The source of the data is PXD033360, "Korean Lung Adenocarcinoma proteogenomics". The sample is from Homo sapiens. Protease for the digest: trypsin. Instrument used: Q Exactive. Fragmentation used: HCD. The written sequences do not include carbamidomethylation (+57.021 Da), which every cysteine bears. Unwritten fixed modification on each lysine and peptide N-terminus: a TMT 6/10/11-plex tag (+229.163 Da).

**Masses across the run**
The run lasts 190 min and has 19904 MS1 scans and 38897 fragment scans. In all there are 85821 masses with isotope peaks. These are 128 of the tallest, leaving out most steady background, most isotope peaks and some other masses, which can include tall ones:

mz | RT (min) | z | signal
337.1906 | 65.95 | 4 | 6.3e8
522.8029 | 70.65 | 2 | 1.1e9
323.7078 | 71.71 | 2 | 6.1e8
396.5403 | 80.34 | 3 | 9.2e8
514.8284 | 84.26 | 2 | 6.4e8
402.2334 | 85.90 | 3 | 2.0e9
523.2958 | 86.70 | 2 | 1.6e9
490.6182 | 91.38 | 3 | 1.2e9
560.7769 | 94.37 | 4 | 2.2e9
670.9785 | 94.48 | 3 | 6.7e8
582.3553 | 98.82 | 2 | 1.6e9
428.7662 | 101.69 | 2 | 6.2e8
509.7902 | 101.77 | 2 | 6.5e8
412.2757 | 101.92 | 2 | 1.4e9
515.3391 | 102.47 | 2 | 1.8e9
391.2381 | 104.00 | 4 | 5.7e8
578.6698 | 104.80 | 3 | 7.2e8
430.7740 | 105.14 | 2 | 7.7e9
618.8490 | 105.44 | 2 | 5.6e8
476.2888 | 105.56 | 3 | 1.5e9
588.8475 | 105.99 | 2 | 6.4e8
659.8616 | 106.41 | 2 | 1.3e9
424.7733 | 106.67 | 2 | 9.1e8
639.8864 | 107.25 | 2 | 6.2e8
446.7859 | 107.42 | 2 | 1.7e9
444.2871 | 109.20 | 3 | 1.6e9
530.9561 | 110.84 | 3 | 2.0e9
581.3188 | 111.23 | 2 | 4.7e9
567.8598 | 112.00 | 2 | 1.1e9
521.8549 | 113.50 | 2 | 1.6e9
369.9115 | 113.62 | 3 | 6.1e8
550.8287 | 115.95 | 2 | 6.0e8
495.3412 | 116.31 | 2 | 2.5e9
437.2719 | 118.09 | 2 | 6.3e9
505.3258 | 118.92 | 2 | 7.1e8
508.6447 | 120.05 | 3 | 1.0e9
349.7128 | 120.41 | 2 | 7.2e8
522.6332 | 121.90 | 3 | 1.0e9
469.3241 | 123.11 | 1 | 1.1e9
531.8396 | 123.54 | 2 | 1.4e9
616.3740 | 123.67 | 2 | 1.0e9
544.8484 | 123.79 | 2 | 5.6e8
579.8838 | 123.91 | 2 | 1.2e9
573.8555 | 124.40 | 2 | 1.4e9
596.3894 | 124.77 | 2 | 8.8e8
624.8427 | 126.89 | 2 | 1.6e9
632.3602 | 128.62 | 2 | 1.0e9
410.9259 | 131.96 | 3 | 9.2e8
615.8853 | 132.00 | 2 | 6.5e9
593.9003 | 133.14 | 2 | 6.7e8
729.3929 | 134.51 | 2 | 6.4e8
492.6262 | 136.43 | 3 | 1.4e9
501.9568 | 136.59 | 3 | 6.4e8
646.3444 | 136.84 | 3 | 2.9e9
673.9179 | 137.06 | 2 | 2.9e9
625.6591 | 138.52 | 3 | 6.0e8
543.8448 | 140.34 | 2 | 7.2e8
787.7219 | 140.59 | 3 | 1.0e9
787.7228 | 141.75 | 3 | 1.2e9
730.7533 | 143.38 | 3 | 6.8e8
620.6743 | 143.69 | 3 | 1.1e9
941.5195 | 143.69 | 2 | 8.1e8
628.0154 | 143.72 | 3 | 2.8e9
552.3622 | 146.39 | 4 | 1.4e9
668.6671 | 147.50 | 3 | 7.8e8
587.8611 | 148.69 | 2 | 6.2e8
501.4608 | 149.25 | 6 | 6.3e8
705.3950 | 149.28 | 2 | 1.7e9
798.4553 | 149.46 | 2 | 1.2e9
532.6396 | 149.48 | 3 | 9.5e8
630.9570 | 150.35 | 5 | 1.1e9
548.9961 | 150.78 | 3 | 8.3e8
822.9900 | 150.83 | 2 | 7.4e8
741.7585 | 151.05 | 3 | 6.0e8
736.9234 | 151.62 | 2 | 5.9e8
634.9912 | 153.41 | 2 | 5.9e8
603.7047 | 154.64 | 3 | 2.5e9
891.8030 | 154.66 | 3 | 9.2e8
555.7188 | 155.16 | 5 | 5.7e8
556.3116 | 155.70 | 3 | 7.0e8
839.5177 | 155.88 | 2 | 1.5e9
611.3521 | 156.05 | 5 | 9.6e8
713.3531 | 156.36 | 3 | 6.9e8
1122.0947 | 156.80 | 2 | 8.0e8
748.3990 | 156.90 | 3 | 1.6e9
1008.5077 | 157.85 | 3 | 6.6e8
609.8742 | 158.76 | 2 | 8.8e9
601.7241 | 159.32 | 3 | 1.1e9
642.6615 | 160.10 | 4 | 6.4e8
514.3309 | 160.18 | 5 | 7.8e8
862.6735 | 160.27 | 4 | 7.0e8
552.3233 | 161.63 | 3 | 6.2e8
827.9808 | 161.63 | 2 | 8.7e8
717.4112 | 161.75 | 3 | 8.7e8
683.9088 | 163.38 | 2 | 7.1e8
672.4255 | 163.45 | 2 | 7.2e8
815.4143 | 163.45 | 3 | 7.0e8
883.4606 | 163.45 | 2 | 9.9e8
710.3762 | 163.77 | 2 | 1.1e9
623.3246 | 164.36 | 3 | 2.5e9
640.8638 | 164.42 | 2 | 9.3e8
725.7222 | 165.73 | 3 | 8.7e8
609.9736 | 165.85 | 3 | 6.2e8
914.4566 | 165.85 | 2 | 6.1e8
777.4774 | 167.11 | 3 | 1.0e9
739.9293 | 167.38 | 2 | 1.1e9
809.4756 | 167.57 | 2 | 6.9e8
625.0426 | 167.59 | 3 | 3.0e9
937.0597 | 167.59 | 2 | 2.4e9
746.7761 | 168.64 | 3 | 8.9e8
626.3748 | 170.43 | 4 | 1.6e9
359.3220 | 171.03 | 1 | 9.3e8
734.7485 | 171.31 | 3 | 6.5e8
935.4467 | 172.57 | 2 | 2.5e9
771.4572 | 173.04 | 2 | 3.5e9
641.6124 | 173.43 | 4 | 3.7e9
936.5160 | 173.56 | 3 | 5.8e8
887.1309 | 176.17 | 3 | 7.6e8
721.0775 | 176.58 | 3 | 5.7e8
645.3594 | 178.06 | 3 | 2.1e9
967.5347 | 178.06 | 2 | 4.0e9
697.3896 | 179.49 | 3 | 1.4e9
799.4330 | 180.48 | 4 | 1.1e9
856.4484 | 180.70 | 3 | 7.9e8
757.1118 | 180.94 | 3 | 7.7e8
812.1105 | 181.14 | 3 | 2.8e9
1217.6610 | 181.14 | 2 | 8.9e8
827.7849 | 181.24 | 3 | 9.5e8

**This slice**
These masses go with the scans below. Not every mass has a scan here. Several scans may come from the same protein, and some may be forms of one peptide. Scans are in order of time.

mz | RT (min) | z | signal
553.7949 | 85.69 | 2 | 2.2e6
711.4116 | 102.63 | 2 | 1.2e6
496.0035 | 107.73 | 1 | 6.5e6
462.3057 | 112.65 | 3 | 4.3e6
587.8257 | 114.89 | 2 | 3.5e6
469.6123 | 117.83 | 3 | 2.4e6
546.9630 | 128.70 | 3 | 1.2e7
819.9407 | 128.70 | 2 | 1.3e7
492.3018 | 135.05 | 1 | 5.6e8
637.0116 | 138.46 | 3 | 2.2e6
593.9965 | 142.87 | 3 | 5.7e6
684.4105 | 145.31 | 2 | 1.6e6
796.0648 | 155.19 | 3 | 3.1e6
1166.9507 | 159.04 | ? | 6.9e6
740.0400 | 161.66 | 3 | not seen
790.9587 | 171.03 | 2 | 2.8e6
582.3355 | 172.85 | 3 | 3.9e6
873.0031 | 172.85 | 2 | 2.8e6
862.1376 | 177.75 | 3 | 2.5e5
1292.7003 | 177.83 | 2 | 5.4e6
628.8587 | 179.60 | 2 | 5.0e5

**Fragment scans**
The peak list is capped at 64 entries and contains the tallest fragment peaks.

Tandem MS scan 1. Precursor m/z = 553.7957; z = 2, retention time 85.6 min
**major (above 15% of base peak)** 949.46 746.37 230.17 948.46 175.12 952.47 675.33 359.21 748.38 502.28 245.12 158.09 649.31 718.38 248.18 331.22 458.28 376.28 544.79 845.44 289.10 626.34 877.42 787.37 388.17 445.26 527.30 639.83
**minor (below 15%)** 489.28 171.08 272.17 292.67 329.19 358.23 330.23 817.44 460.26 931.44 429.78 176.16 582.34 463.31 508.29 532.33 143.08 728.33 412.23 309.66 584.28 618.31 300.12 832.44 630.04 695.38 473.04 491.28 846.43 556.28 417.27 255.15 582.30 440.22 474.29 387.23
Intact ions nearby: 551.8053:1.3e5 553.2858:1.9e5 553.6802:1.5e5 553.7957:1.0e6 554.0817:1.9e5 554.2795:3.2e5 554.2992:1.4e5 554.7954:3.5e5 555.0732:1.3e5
Top hit: EVCGAVSR (firm)
Protein: Hexokinase HKDC1 (HKDC1, Q2TB90)
Fragment ions: [(158.09, "y1-NH3"), (175.12, "y1"), (230.17, "tag ion"), (245.12, "y2-NH3"), (289.10, "internal-CGA"), (331.22, "a1"), (359.21, "b1"), (388.17, "internal-VCGA"), (458.28, "b2"), (489.28, "y5"), (544.79, "precursor-H2O++"), (618.31, "b3"), (649.31, "y6"), (675.33, "b4"), (718.38, "a5"), (746.37, "b5"), (748.38, "y7"), (817.44, "a6"), (845.44, "b6")]

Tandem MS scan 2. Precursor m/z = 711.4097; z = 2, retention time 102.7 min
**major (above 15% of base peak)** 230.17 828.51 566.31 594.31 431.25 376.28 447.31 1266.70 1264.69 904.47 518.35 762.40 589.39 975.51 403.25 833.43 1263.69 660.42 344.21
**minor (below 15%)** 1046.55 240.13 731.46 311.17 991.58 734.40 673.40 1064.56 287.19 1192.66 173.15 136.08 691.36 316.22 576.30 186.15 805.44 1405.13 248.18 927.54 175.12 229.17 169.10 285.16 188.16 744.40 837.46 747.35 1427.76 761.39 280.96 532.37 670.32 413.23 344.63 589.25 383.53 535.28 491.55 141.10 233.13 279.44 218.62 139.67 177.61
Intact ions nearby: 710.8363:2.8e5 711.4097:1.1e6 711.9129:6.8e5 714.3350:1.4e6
Top hit: GGSYPAAAAAK (firm)
Protein: Latent-transforming growth factor beta-binding protein 2 (LTBP2, Q14767)
Fragment ions: [(136.08, "imm(Y)"), (141.10, "internal-PA-CO"), (169.10, "internal-PA"), (230.17, "tag ion"), (240.13, "internal-PAA"), (285.16, "internal-AAAA"), (287.19, "b1"), (311.17, "internal-PAAA"), (316.22, "a2"), (344.21, "b2"), (376.28, "y1"), (403.25, "a3"), (413.23, "b3-H2O"), (431.25, "b3"), (447.31, "y2"), (518.35, "y3"), (566.31, "a4"), (576.30, "b4-H2O"), (589.39, "y4"), (594.31, "b4"), (660.42, "y5"), (691.36, "b5"), (731.46, "y6"), (734.40, "a6"), (762.40, "b6"), (805.44, "a7"), (828.51, "y7"), (833.43, "b7"), (904.47, "b8"), (975.51, "b9"), (991.58, "y8"), (1046.55, "b10")]

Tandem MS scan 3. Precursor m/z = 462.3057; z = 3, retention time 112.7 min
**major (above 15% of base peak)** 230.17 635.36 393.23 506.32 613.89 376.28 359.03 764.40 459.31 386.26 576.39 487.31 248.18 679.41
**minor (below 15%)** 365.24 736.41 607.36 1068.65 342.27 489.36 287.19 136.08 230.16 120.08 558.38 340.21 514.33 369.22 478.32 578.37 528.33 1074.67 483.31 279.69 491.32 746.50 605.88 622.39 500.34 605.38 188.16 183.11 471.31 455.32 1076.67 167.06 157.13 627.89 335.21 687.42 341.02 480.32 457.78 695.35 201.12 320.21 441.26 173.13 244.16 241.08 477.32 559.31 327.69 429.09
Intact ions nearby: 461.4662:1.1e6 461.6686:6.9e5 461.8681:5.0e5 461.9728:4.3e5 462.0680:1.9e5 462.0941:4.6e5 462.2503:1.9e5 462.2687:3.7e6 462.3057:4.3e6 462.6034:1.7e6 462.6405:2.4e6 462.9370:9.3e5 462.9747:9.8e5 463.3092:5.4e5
Top hit: GPVRGISIK (firm)
Protein: Small ribosomal subunit protein eS17 (RPS17, P08708)
Fragment ions: [(230.17, "tag ion"), (279.69, "y3-H2O++"), (287.19, "b1"), (320.21, "b4++"), (340.21, "b5-NH3++"), (365.24, "y5-NH3++"), (376.28, "y1"), (455.32, "a3"), (483.31, "b3"), (489.36, "y2"), (558.38, "y3-H2O"), (576.39, "y3"), (622.39, "b4-NH3"), (679.41, "b5-NH3"), (746.50, "y5")]

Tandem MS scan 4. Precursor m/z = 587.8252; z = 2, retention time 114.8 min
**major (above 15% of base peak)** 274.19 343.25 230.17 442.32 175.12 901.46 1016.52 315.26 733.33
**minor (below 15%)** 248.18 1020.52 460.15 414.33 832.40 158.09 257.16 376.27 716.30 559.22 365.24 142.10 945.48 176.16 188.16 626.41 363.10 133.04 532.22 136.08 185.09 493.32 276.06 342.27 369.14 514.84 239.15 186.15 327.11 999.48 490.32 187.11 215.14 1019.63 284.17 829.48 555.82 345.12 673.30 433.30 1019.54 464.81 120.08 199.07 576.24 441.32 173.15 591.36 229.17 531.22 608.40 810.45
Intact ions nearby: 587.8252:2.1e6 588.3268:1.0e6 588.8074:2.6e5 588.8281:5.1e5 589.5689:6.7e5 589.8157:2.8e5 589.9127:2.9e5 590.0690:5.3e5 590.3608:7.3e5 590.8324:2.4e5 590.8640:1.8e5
Top hit: LVPSCDVR (firm)
Protein: Hexokinase HKDC1 (HKDC1, Q2TB90)
Fragment ions: [(133.04, "imm(C(cam))"), (158.09, "y1-NH3"), (175.12, "y1"), (185.09, "internal-PS"), (230.17, "tag ion"), (257.16, "y2-NH3"), (274.19, "y2"), (276.06, "internal-CD"), (315.26, "a1"), (327.11, "internal-PSC-H2O"), (343.25, "b1"), (345.12, "internal-PSC"), (363.10, "internal-SCD"), (414.33, "a2"), (442.32, "b2"), (460.15, "internal-PSCD"), (532.22, "y4-NH3"), (559.22, "internal-PSCDV"), (608.40, "b4-H2O"), (626.41, "b4"), (716.30, "y6-NH3"), (733.33, "y6"), (832.40, "y7"), (901.46, "b6")]

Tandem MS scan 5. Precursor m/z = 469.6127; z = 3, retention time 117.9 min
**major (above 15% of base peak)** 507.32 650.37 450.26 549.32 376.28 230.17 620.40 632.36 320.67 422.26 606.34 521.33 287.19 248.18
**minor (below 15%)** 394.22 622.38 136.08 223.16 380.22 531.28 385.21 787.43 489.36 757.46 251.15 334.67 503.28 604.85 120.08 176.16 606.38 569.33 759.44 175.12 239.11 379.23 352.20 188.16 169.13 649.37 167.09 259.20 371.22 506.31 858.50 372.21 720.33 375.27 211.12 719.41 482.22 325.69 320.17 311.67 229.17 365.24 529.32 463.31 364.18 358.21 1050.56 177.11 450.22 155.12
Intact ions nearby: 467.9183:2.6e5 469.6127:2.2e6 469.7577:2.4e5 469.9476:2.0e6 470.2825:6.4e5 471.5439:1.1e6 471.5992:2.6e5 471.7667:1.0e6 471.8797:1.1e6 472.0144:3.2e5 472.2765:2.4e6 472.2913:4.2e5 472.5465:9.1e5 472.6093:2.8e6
Top hit: GYVTHLMK (firm)
Protein: Small ribosomal subunit protein eS17 (RPS17, P08708)
Fragment ions: [(136.08, "imm(Y)"), (211.12, "internal-TH-CO"), (223.16, "internal-HL-CO"), (230.17, "tag ion"), (239.11, "internal-TH"), (251.15, "internal-HL"), (259.20, "a1"), (287.19, "b1"), (352.20, "internal-THL"), (376.28, "y1"), (379.23, "y4++"), (385.21, "b5-H2O++"), (394.22, "b5++"), (422.26, "a2"), (450.26, "b2"), (507.32, "y2"), (521.33, "a3"), (549.32, "b3"), (620.40, "y3"), (622.38, "a4"), (632.36, "b4-H2O"), (650.37, "b4"), (757.46, "y4"), (759.44, "a5"), (787.43, "b5"), (858.50, "y5")]

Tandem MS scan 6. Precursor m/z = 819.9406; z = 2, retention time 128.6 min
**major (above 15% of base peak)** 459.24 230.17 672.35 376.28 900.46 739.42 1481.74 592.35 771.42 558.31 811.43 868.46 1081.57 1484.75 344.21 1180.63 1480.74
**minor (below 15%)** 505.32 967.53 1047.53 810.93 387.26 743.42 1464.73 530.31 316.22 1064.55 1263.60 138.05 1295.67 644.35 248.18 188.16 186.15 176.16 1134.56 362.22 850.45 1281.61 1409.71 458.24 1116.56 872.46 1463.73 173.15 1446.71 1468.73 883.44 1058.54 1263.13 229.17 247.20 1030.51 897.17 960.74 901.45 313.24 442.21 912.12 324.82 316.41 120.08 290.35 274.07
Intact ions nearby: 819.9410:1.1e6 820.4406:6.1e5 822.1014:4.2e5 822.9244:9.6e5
Top hit: NDVNVEFSEK (firm)
Protein: Protein SGT1 homolog (SUGT1, Q9Y2Z0)
Fragment ions: [(120.08, "imm(F)"), (230.17, "tag ion"), (316.22, "a1"), (344.21, "b1"), (376.28, "y1"), (442.21, "b2-NH3"), (459.24, "b2"), (505.32, "y2"), (530.31, "a3"), (558.31, "b3"), (592.35, "y3"), (644.35, "a4"), (672.35, "b4"), (739.42, "y4"), (743.42, "a5"), (771.42, "b5"), (810.93, "precursor-H2O++"), (811.43, "precursor-NH3++"), (850.45, "y5-H2O"), (868.46, "y5"), (872.46, "a6"), (883.44, "b6-NH3"), (900.46, "b6"), (967.53, "y6"), (1030.51, "b7-NH3"), (1047.53, "b7"), (1064.55, "y7-NH3"), (1081.57, "y7"), (1116.56, "b8-H2O"), (1134.56, "b8"), (1180.63, "y8"), (1263.60, "b9"), (1295.67, "y9")]

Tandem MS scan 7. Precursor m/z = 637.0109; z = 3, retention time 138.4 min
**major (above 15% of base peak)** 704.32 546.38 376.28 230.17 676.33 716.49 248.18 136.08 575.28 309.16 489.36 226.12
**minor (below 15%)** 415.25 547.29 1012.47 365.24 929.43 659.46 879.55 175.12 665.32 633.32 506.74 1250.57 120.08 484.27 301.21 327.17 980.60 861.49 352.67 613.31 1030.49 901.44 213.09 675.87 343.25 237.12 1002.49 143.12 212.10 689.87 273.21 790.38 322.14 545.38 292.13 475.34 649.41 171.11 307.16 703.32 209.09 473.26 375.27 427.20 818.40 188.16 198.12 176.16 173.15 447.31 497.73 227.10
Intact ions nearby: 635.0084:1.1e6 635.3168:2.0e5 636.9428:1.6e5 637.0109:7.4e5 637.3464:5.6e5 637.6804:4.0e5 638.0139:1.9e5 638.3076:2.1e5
Top hit: ANCEPQTYGIGLK (firm)
Protein: Electron transfer flavoprotein-ubiquinone oxidoreductase, mitochondrial (ETFDH, Q16134)
Fragment ions: [(136.08, "imm(Y)"), (143.12, "internal-GI-CO"), (171.11, "internal-GI"), (198.12, "internal-PQ-CO"), (209.09, "internal-EP-H2O"), (226.12, "internal-PQ"), (227.10, "internal-EP"), (230.17, "tag ion"), (273.21, "a1"), (301.21, "b1"), (309.16, "internal-PQT-H2O"), (322.14, "internal-TYG"), (327.17, "internal-PQT"), (376.28, "y1"), (415.25, "b2"), (489.36, "y2"), (546.38, "y3"), (547.29, "a3"), (575.28, "b3"), (659.46, "y4"), (676.33, "a4"), (704.32, "b4"), (716.49, "y5"), (879.55, "y6"), (901.44, "a6"), (929.43, "b6"), (980.60, "y7"), (1002.49, "a7"), (1012.47, "b7-H2O"), (1030.49, "b7"), (1250.57, "b9")]

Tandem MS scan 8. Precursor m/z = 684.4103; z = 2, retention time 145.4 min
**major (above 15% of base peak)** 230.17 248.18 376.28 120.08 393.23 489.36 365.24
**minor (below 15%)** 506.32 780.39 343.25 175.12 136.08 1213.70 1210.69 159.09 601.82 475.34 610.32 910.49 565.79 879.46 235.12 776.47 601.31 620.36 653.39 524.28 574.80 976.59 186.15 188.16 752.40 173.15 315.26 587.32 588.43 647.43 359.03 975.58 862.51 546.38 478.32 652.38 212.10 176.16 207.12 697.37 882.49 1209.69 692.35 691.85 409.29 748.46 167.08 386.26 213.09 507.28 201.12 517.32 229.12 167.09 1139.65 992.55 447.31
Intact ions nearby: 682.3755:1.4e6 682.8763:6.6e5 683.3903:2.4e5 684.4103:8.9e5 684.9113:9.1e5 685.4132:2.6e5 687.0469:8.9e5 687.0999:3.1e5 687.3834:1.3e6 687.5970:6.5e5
Top hit: YLNCVLK (firm)
Protein: Protein transport protein Sec24C (SEC24C, P53992)
Fragment ions: [(136.08, "imm(Y)"), (230.17, "tag ion"), (365.24, "a1"), (376.28, "y1"), (393.23, "b1"), (478.32, "a2"), (489.36, "y2"), (506.32, "b2"), (588.43, "y3"), (620.36, "b3"), (748.46, "y4"), (752.40, "a4"), (780.39, "b4"), (862.51, "y5"), (879.46, "b5"), (975.58, "y6"), (992.55, "b6")]

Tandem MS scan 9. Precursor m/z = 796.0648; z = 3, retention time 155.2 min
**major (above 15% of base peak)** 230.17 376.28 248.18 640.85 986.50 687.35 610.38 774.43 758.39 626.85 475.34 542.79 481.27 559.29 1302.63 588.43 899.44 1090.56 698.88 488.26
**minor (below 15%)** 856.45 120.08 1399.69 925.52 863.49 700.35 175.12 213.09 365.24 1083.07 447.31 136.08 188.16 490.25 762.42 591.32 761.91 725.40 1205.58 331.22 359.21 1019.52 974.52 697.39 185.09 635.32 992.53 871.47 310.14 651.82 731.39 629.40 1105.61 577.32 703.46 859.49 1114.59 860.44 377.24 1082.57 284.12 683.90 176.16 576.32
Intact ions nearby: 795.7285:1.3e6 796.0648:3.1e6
Top hit: EEAQALDPPDACTELEVIR with an M+1 precursor (firm)
Protein: Pleckstrin homology domain-containing family M member 2 (PLEKHM2, Q8IWE5)
Fragment ions: [(175.12, "y1"), (230.17, "tag ion"), (284.12, "internal-PDA"), (310.14, "internal-DPP"), (331.22, "a1"), (359.21, "b1"), (488.26, "b2"), (559.29, "b3"), (629.40, "y5"), (651.82, "y11++"), (687.35, "b4"), (700.35, "y12++"), (758.39, "b5"), (859.49, "y7"), (871.47, "b6"), (986.50, "b7"), (1019.52, "y8"), (1090.56, "y9"), (1205.58, "y10"), (1302.63, "y11"), (1399.69, "y12")]

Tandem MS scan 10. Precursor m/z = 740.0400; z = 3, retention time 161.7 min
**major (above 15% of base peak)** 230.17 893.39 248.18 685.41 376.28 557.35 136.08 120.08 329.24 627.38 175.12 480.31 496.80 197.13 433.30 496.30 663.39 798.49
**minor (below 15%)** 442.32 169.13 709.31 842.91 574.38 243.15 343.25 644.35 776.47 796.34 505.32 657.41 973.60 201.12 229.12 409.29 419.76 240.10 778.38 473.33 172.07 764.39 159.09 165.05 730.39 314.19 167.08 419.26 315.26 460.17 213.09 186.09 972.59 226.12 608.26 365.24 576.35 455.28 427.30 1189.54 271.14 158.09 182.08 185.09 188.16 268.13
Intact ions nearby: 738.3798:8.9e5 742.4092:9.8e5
Top hit: VIDQLNGQLDPSTWCSR (firm)
Protein: Pleckstrin homology domain-containing family M member 2 (PLEKHM2, Q8IWE5)
Fragment ions: [(158.09, "y1-NH3"), (159.09, "imm(W)"), (175.12, "y1"), (230.17, "tag ion"), (329.24, "b1"), (442.32, "b2"), (557.35, "b3"), (608.26, "y4"), (657.41, "a4"), (685.41, "b4"), (709.31, "y5"), (796.34, "y6"), (798.49, "b5"), (893.39, "y7")]

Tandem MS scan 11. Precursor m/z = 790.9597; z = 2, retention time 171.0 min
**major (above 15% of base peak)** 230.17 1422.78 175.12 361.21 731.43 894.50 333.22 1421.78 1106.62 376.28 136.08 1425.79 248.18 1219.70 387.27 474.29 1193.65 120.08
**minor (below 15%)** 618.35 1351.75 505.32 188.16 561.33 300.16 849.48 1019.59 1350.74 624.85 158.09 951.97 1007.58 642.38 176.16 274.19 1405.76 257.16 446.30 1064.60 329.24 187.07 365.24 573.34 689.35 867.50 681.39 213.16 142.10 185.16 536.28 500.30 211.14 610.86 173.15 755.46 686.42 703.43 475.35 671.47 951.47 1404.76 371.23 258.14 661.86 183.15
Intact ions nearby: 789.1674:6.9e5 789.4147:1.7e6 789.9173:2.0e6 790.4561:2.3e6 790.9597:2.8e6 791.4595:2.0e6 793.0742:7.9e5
Top hit: MISGLYLGELVR with an M+1 precursor (firm)
Protein: Hexokinase HKDC1 (HKDC1, Q2TB90)
Fragment ions: [(136.08, "imm(Y)"), (158.09, "y1-NH3"), (175.12, "y1"), (185.16, "internal-LV-CO"), (187.07, "internal-GE"), (213.16, "internal-LV"), (230.17, "tag ion"), (257.16, "y2-NH3"), (258.14, "internal-ISG"), (274.19, "y2"), (300.16, "internal-LGE"), (333.22, "a1"), (361.21, "b1"), (371.23, "internal-ISGL"), (387.27, "y3"), (446.30, "a2"), (474.29, "b2"), (561.33, "b3"), (573.34, "y5"), (618.35, "b4"), (686.42, "y6"), (703.43, "a5"), (731.43, "b5"), (849.48, "y7"), (894.50, "b6"), (1007.58, "b7"), (1019.59, "y9"), (1064.60, "b8"), (1106.62, "y10"), (1193.65, "b9"), (1219.70, "y11")]

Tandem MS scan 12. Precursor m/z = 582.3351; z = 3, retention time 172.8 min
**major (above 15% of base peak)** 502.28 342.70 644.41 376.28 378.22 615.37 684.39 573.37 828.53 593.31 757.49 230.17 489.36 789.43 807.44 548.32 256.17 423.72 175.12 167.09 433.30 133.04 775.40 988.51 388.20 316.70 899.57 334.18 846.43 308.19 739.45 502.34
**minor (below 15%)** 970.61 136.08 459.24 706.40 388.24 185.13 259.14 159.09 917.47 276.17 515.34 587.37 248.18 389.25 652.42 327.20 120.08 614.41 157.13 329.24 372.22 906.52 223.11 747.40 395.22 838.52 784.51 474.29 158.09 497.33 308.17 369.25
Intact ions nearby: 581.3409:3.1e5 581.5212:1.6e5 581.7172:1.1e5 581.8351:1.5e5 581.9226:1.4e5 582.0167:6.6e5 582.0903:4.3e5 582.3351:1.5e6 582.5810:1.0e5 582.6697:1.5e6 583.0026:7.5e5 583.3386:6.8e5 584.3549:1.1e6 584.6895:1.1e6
Top hit: SANLCAAALAAILTR (firm)
Protein: Hexokinase HKDC1 (HKDC1, Q2TB90)
Fragment ions: [(133.04, "imm(C(cam))"), (157.13, "internal-AL-CO"), (158.09, "y1-NH3"), (175.12, "y1"), (185.13, "internal-AL"), (230.17, "tag ion"), (256.17, "internal-AAL"), (259.14, "y2-NH3"), (276.17, "y2"), (327.20, "internal-AAAL"), (369.25, "internal-LAAI"), (372.22, "y3-NH3"), (388.24, "b2"), (389.25, "y3"), (474.29, "a3"), (502.28, "b3"), (502.34, "y4"), (573.37, "y5"), (587.37, "a4"), (615.37, "b4"), (644.41, "y6"), (706.40, "y14-NH3++"), (747.40, "a5"), (757.49, "y7"), (775.40, "b5"), (828.53, "y8"), (846.43, "b6"), (899.57, "y9"), (917.47, "b7"), (970.61, "y10"), (988.51, "b8")]

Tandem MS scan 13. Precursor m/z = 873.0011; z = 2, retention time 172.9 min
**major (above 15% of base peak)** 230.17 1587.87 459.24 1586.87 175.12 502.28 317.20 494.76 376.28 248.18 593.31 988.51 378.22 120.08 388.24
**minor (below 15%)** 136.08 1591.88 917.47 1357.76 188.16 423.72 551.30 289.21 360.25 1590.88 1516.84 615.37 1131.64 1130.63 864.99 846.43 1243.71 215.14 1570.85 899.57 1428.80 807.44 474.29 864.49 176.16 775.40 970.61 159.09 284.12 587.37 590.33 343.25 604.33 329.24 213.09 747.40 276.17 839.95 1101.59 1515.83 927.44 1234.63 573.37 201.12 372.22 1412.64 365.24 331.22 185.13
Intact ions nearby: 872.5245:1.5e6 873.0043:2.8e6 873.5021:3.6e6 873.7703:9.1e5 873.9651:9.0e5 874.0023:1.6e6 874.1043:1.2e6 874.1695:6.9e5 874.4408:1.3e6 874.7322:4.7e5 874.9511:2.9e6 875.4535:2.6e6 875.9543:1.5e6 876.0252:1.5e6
The same neutral mass as scan 12, at another charge and at about the same time. The peaks in common include that scan's b6, b7, b8, y1, y2, y5, y9 and y10.
Top hit: SANLCAAALAAILTR (firm)
Protein: Hexokinase HKDC1 (HKDC1, Q2TB90)
Fragment ions: [(175.12, "y1"), (230.17, "tag ion"), (276.17, "y2"), (289.21, "a1"), (317.20, "b1"), (360.25, "a2"), (372.22, "y3-NH3"), (388.24, "b2"), (474.29, "a3"), (502.28, "b3"), (573.37, "y5"), (587.37, "a4"), (615.37, "b4"), (747.40, "a5"), (775.40, "b5"), (846.43, "b6"), (864.49, "precursor-NH3++"), (864.99, "precursor-NH3++ isotope"), (899.57, "y9"), (917.47, "b7"), (970.61, "y10"), (988.51, "b8"), (1101.59, "b9"), (1130.63, "y11"), (1131.64, "y11 isotope"), (1357.76, "y13"), (1428.80, "y14")]

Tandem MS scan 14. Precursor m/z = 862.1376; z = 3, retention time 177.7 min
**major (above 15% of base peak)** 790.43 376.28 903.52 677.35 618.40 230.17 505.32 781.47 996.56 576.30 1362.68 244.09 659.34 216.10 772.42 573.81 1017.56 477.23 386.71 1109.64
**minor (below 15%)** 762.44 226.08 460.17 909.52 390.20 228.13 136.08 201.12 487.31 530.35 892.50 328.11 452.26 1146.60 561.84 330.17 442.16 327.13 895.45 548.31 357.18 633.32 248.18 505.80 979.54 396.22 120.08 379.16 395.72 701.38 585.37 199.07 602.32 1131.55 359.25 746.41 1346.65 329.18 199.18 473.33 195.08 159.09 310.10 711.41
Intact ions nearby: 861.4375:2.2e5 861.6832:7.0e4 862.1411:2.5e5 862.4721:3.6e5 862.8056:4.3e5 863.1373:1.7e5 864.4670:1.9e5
Top hit: CSVTLLNETDILSQYLEK (firm)
Protein: Metastasis-associated protein MTA2 (MTA2, O94776)
Fragment ions: [(136.08, "imm(Y)"), (201.12, "internal-VT"), (216.10, "internal-SQ"), (226.08, "internal-NE-H2O"), (228.13, "internal-LN"), (230.17, "tag ion"), (244.09, "internal-NE"), (329.18, "internal-LSQ"), (357.18, "internal-LNE"), (359.25, "y1-NH3"), (376.28, "y1"), (379.16, "internal-SQY"), (390.20, "b1"), (460.17, "internal-NETD"), (477.23, "b2"), (487.31, "y2-H2O"), (505.32, "y2"), (548.31, "a3"), (576.30, "b3"), (618.40, "y3"), (659.34, "b4-H2O"), (677.35, "b4"), (762.44, "a5"), (772.42, "b5-H2O"), (781.47, "y4"), (790.43, "b5"), (892.50, "y5-NH3"), (903.52, "b6"), (909.52, "y5"), (979.54, "y6-NH3"), (996.56, "y6"), (1017.56, "b7"), (1109.64, "y7"), (1146.60, "b8"), (1362.68, "b10")]

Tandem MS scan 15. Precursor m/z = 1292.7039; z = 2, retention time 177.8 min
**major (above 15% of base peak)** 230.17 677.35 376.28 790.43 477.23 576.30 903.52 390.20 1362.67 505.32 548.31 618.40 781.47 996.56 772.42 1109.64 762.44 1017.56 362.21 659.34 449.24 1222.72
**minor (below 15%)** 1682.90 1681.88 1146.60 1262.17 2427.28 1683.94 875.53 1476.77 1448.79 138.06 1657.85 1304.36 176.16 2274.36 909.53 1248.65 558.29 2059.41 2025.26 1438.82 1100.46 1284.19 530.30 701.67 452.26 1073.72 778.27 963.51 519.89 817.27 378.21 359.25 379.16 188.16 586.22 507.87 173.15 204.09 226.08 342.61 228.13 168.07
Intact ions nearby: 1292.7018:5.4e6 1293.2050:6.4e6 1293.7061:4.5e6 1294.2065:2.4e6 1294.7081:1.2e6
The same neutral mass as scan 14, in a different charge state and at about the same time. Recurring here: that scan's b10, y1, y2, y3, y4, y5, y6 and y7.
Top hit: CSVTLLNETDILSQYLEK (firm)
Protein: Metastasis-associated protein MTA2 (MTA2, O94776)
Fragment ions: [(228.13, "internal-LN"), (230.17, "tag ion"), (359.25, "y1-NH3"), (362.21, "a1"), (376.28, "y1"), (379.16, "internal-SQY"), (390.20, "b1"), (449.24, "a2"), (477.23, "b2"), (505.32, "y2"), (548.31, "a3"), (558.29, "b3-H2O"), (576.30, "b3"), (618.40, "y3"), (659.34, "b4-H2O"), (677.35, "b4"), (762.44, "a5"), (772.42, "b5-H2O"), (781.47, "y4"), (790.43, "b5"), (875.53, "a6"), (903.52, "b6"), (909.53, "y5"), (996.56, "y6"), (1017.56, "b7"), (1109.64, "y7"), (1146.60, "b8"), (1222.72, "y8"), (1284.19, "precursor-NH3++"), (1362.67, "b10"), (1681.88, "y12")]

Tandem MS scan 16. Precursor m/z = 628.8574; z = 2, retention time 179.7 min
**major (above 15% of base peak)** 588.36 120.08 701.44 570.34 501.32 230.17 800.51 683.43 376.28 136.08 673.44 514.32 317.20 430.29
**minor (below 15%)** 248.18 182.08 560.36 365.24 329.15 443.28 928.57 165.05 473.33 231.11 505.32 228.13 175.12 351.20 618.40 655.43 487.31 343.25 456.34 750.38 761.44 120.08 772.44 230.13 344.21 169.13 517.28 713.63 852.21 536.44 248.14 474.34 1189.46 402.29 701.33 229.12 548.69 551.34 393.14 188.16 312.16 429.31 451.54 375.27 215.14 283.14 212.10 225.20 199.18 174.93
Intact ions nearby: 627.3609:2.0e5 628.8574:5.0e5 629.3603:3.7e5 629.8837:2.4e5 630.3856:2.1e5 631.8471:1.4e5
Top hit: SLASIVQFY (firm)
Protein: Metastasis-associated protein MTA2 (MTA2, O94776)
Fragment ions: [(120.08, "imm(F)"), (136.08, "imm(Y)"), (182.08, "y1"), (228.13, "internal-VQ"), (230.17, "tag ion"), (317.20, "b1"), (329.15, "y2"), (402.29, "a2"), (430.29, "b2"), (473.33, "a3"), (501.32, "b3"), (560.36, "a4"), (570.34, "b4-H2O"), (588.36, "b4"), (673.44, "a5"), (683.43, "b5-H2O"), (701.44, "b5"), (800.51, "b6"), (928.57, "b7")]

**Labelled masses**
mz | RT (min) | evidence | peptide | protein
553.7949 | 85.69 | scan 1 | EVCGAVSR | HKDC1
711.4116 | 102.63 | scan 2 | GGSYPAAAAAK | LTBP2
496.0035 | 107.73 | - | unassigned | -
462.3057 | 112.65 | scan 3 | GPVRGISIK | RPS17
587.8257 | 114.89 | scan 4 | LVPSCDVR | HKDC1
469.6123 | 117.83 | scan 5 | GYVTHLMK | RPS17
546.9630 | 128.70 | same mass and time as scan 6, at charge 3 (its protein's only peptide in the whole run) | NDVNVEFSEK | SUGT1 (rests on one peptide)
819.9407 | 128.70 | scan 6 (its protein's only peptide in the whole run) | NDVNVEFSEK | SUGT1 (rests on one peptide)
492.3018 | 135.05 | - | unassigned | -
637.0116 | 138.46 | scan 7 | ANCEPQTYGIGLK | ETFDH
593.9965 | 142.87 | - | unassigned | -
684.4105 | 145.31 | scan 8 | YLNCVLK | SEC24C
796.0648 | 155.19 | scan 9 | EEAQALDPPDACTELEVIR with an M+1 precursor | PLEKHM2
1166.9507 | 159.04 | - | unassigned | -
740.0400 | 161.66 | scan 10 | VIDQLNGQLDPSTWCSR | PLEKHM2
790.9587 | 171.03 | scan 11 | MISGLYLGELVR with an M+1 precursor | HKDC1
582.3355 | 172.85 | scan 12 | SANLCAAALAAILTR | HKDC1
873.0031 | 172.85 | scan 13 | SANLCAAALAAILTR | HKDC1
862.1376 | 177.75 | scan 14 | CSVTLLNETDILSQYLEK | MTA2
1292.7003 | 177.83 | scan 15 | CSVTLLNETDILSQYLEK | MTA2
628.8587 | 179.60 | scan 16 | SLASIVQFY | MTA2

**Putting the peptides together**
- Scans 1, 4, 11, 12 and 13: 4 peptides of Hexokinase HKDC1 (HKDC1, Q2TB90). These scans cover residues 296-307, 382-396, 434-441 and 820-827 of its 917 residues.
- Scans 3 and 5: 2 peptides of Small ribosomal subunit protein eS17 (RPS17, P08708). These scans cover residues 52-59 and 64-72 of its 135 residues.
- Scans 9 and 10: 2 peptides of Pleckstrin homology domain-containing family M member 2 (PLEKHM2, Q8IWE5). These scans cover residues 296-314 and 413-429 of its 1019 residues.
- Scans 14, 15 and 16: 2 peptides of Metastasis-associated protein MTA2 (MTA2, O94776). These scans cover residues 106-123 and 299-307 of its 668 residues.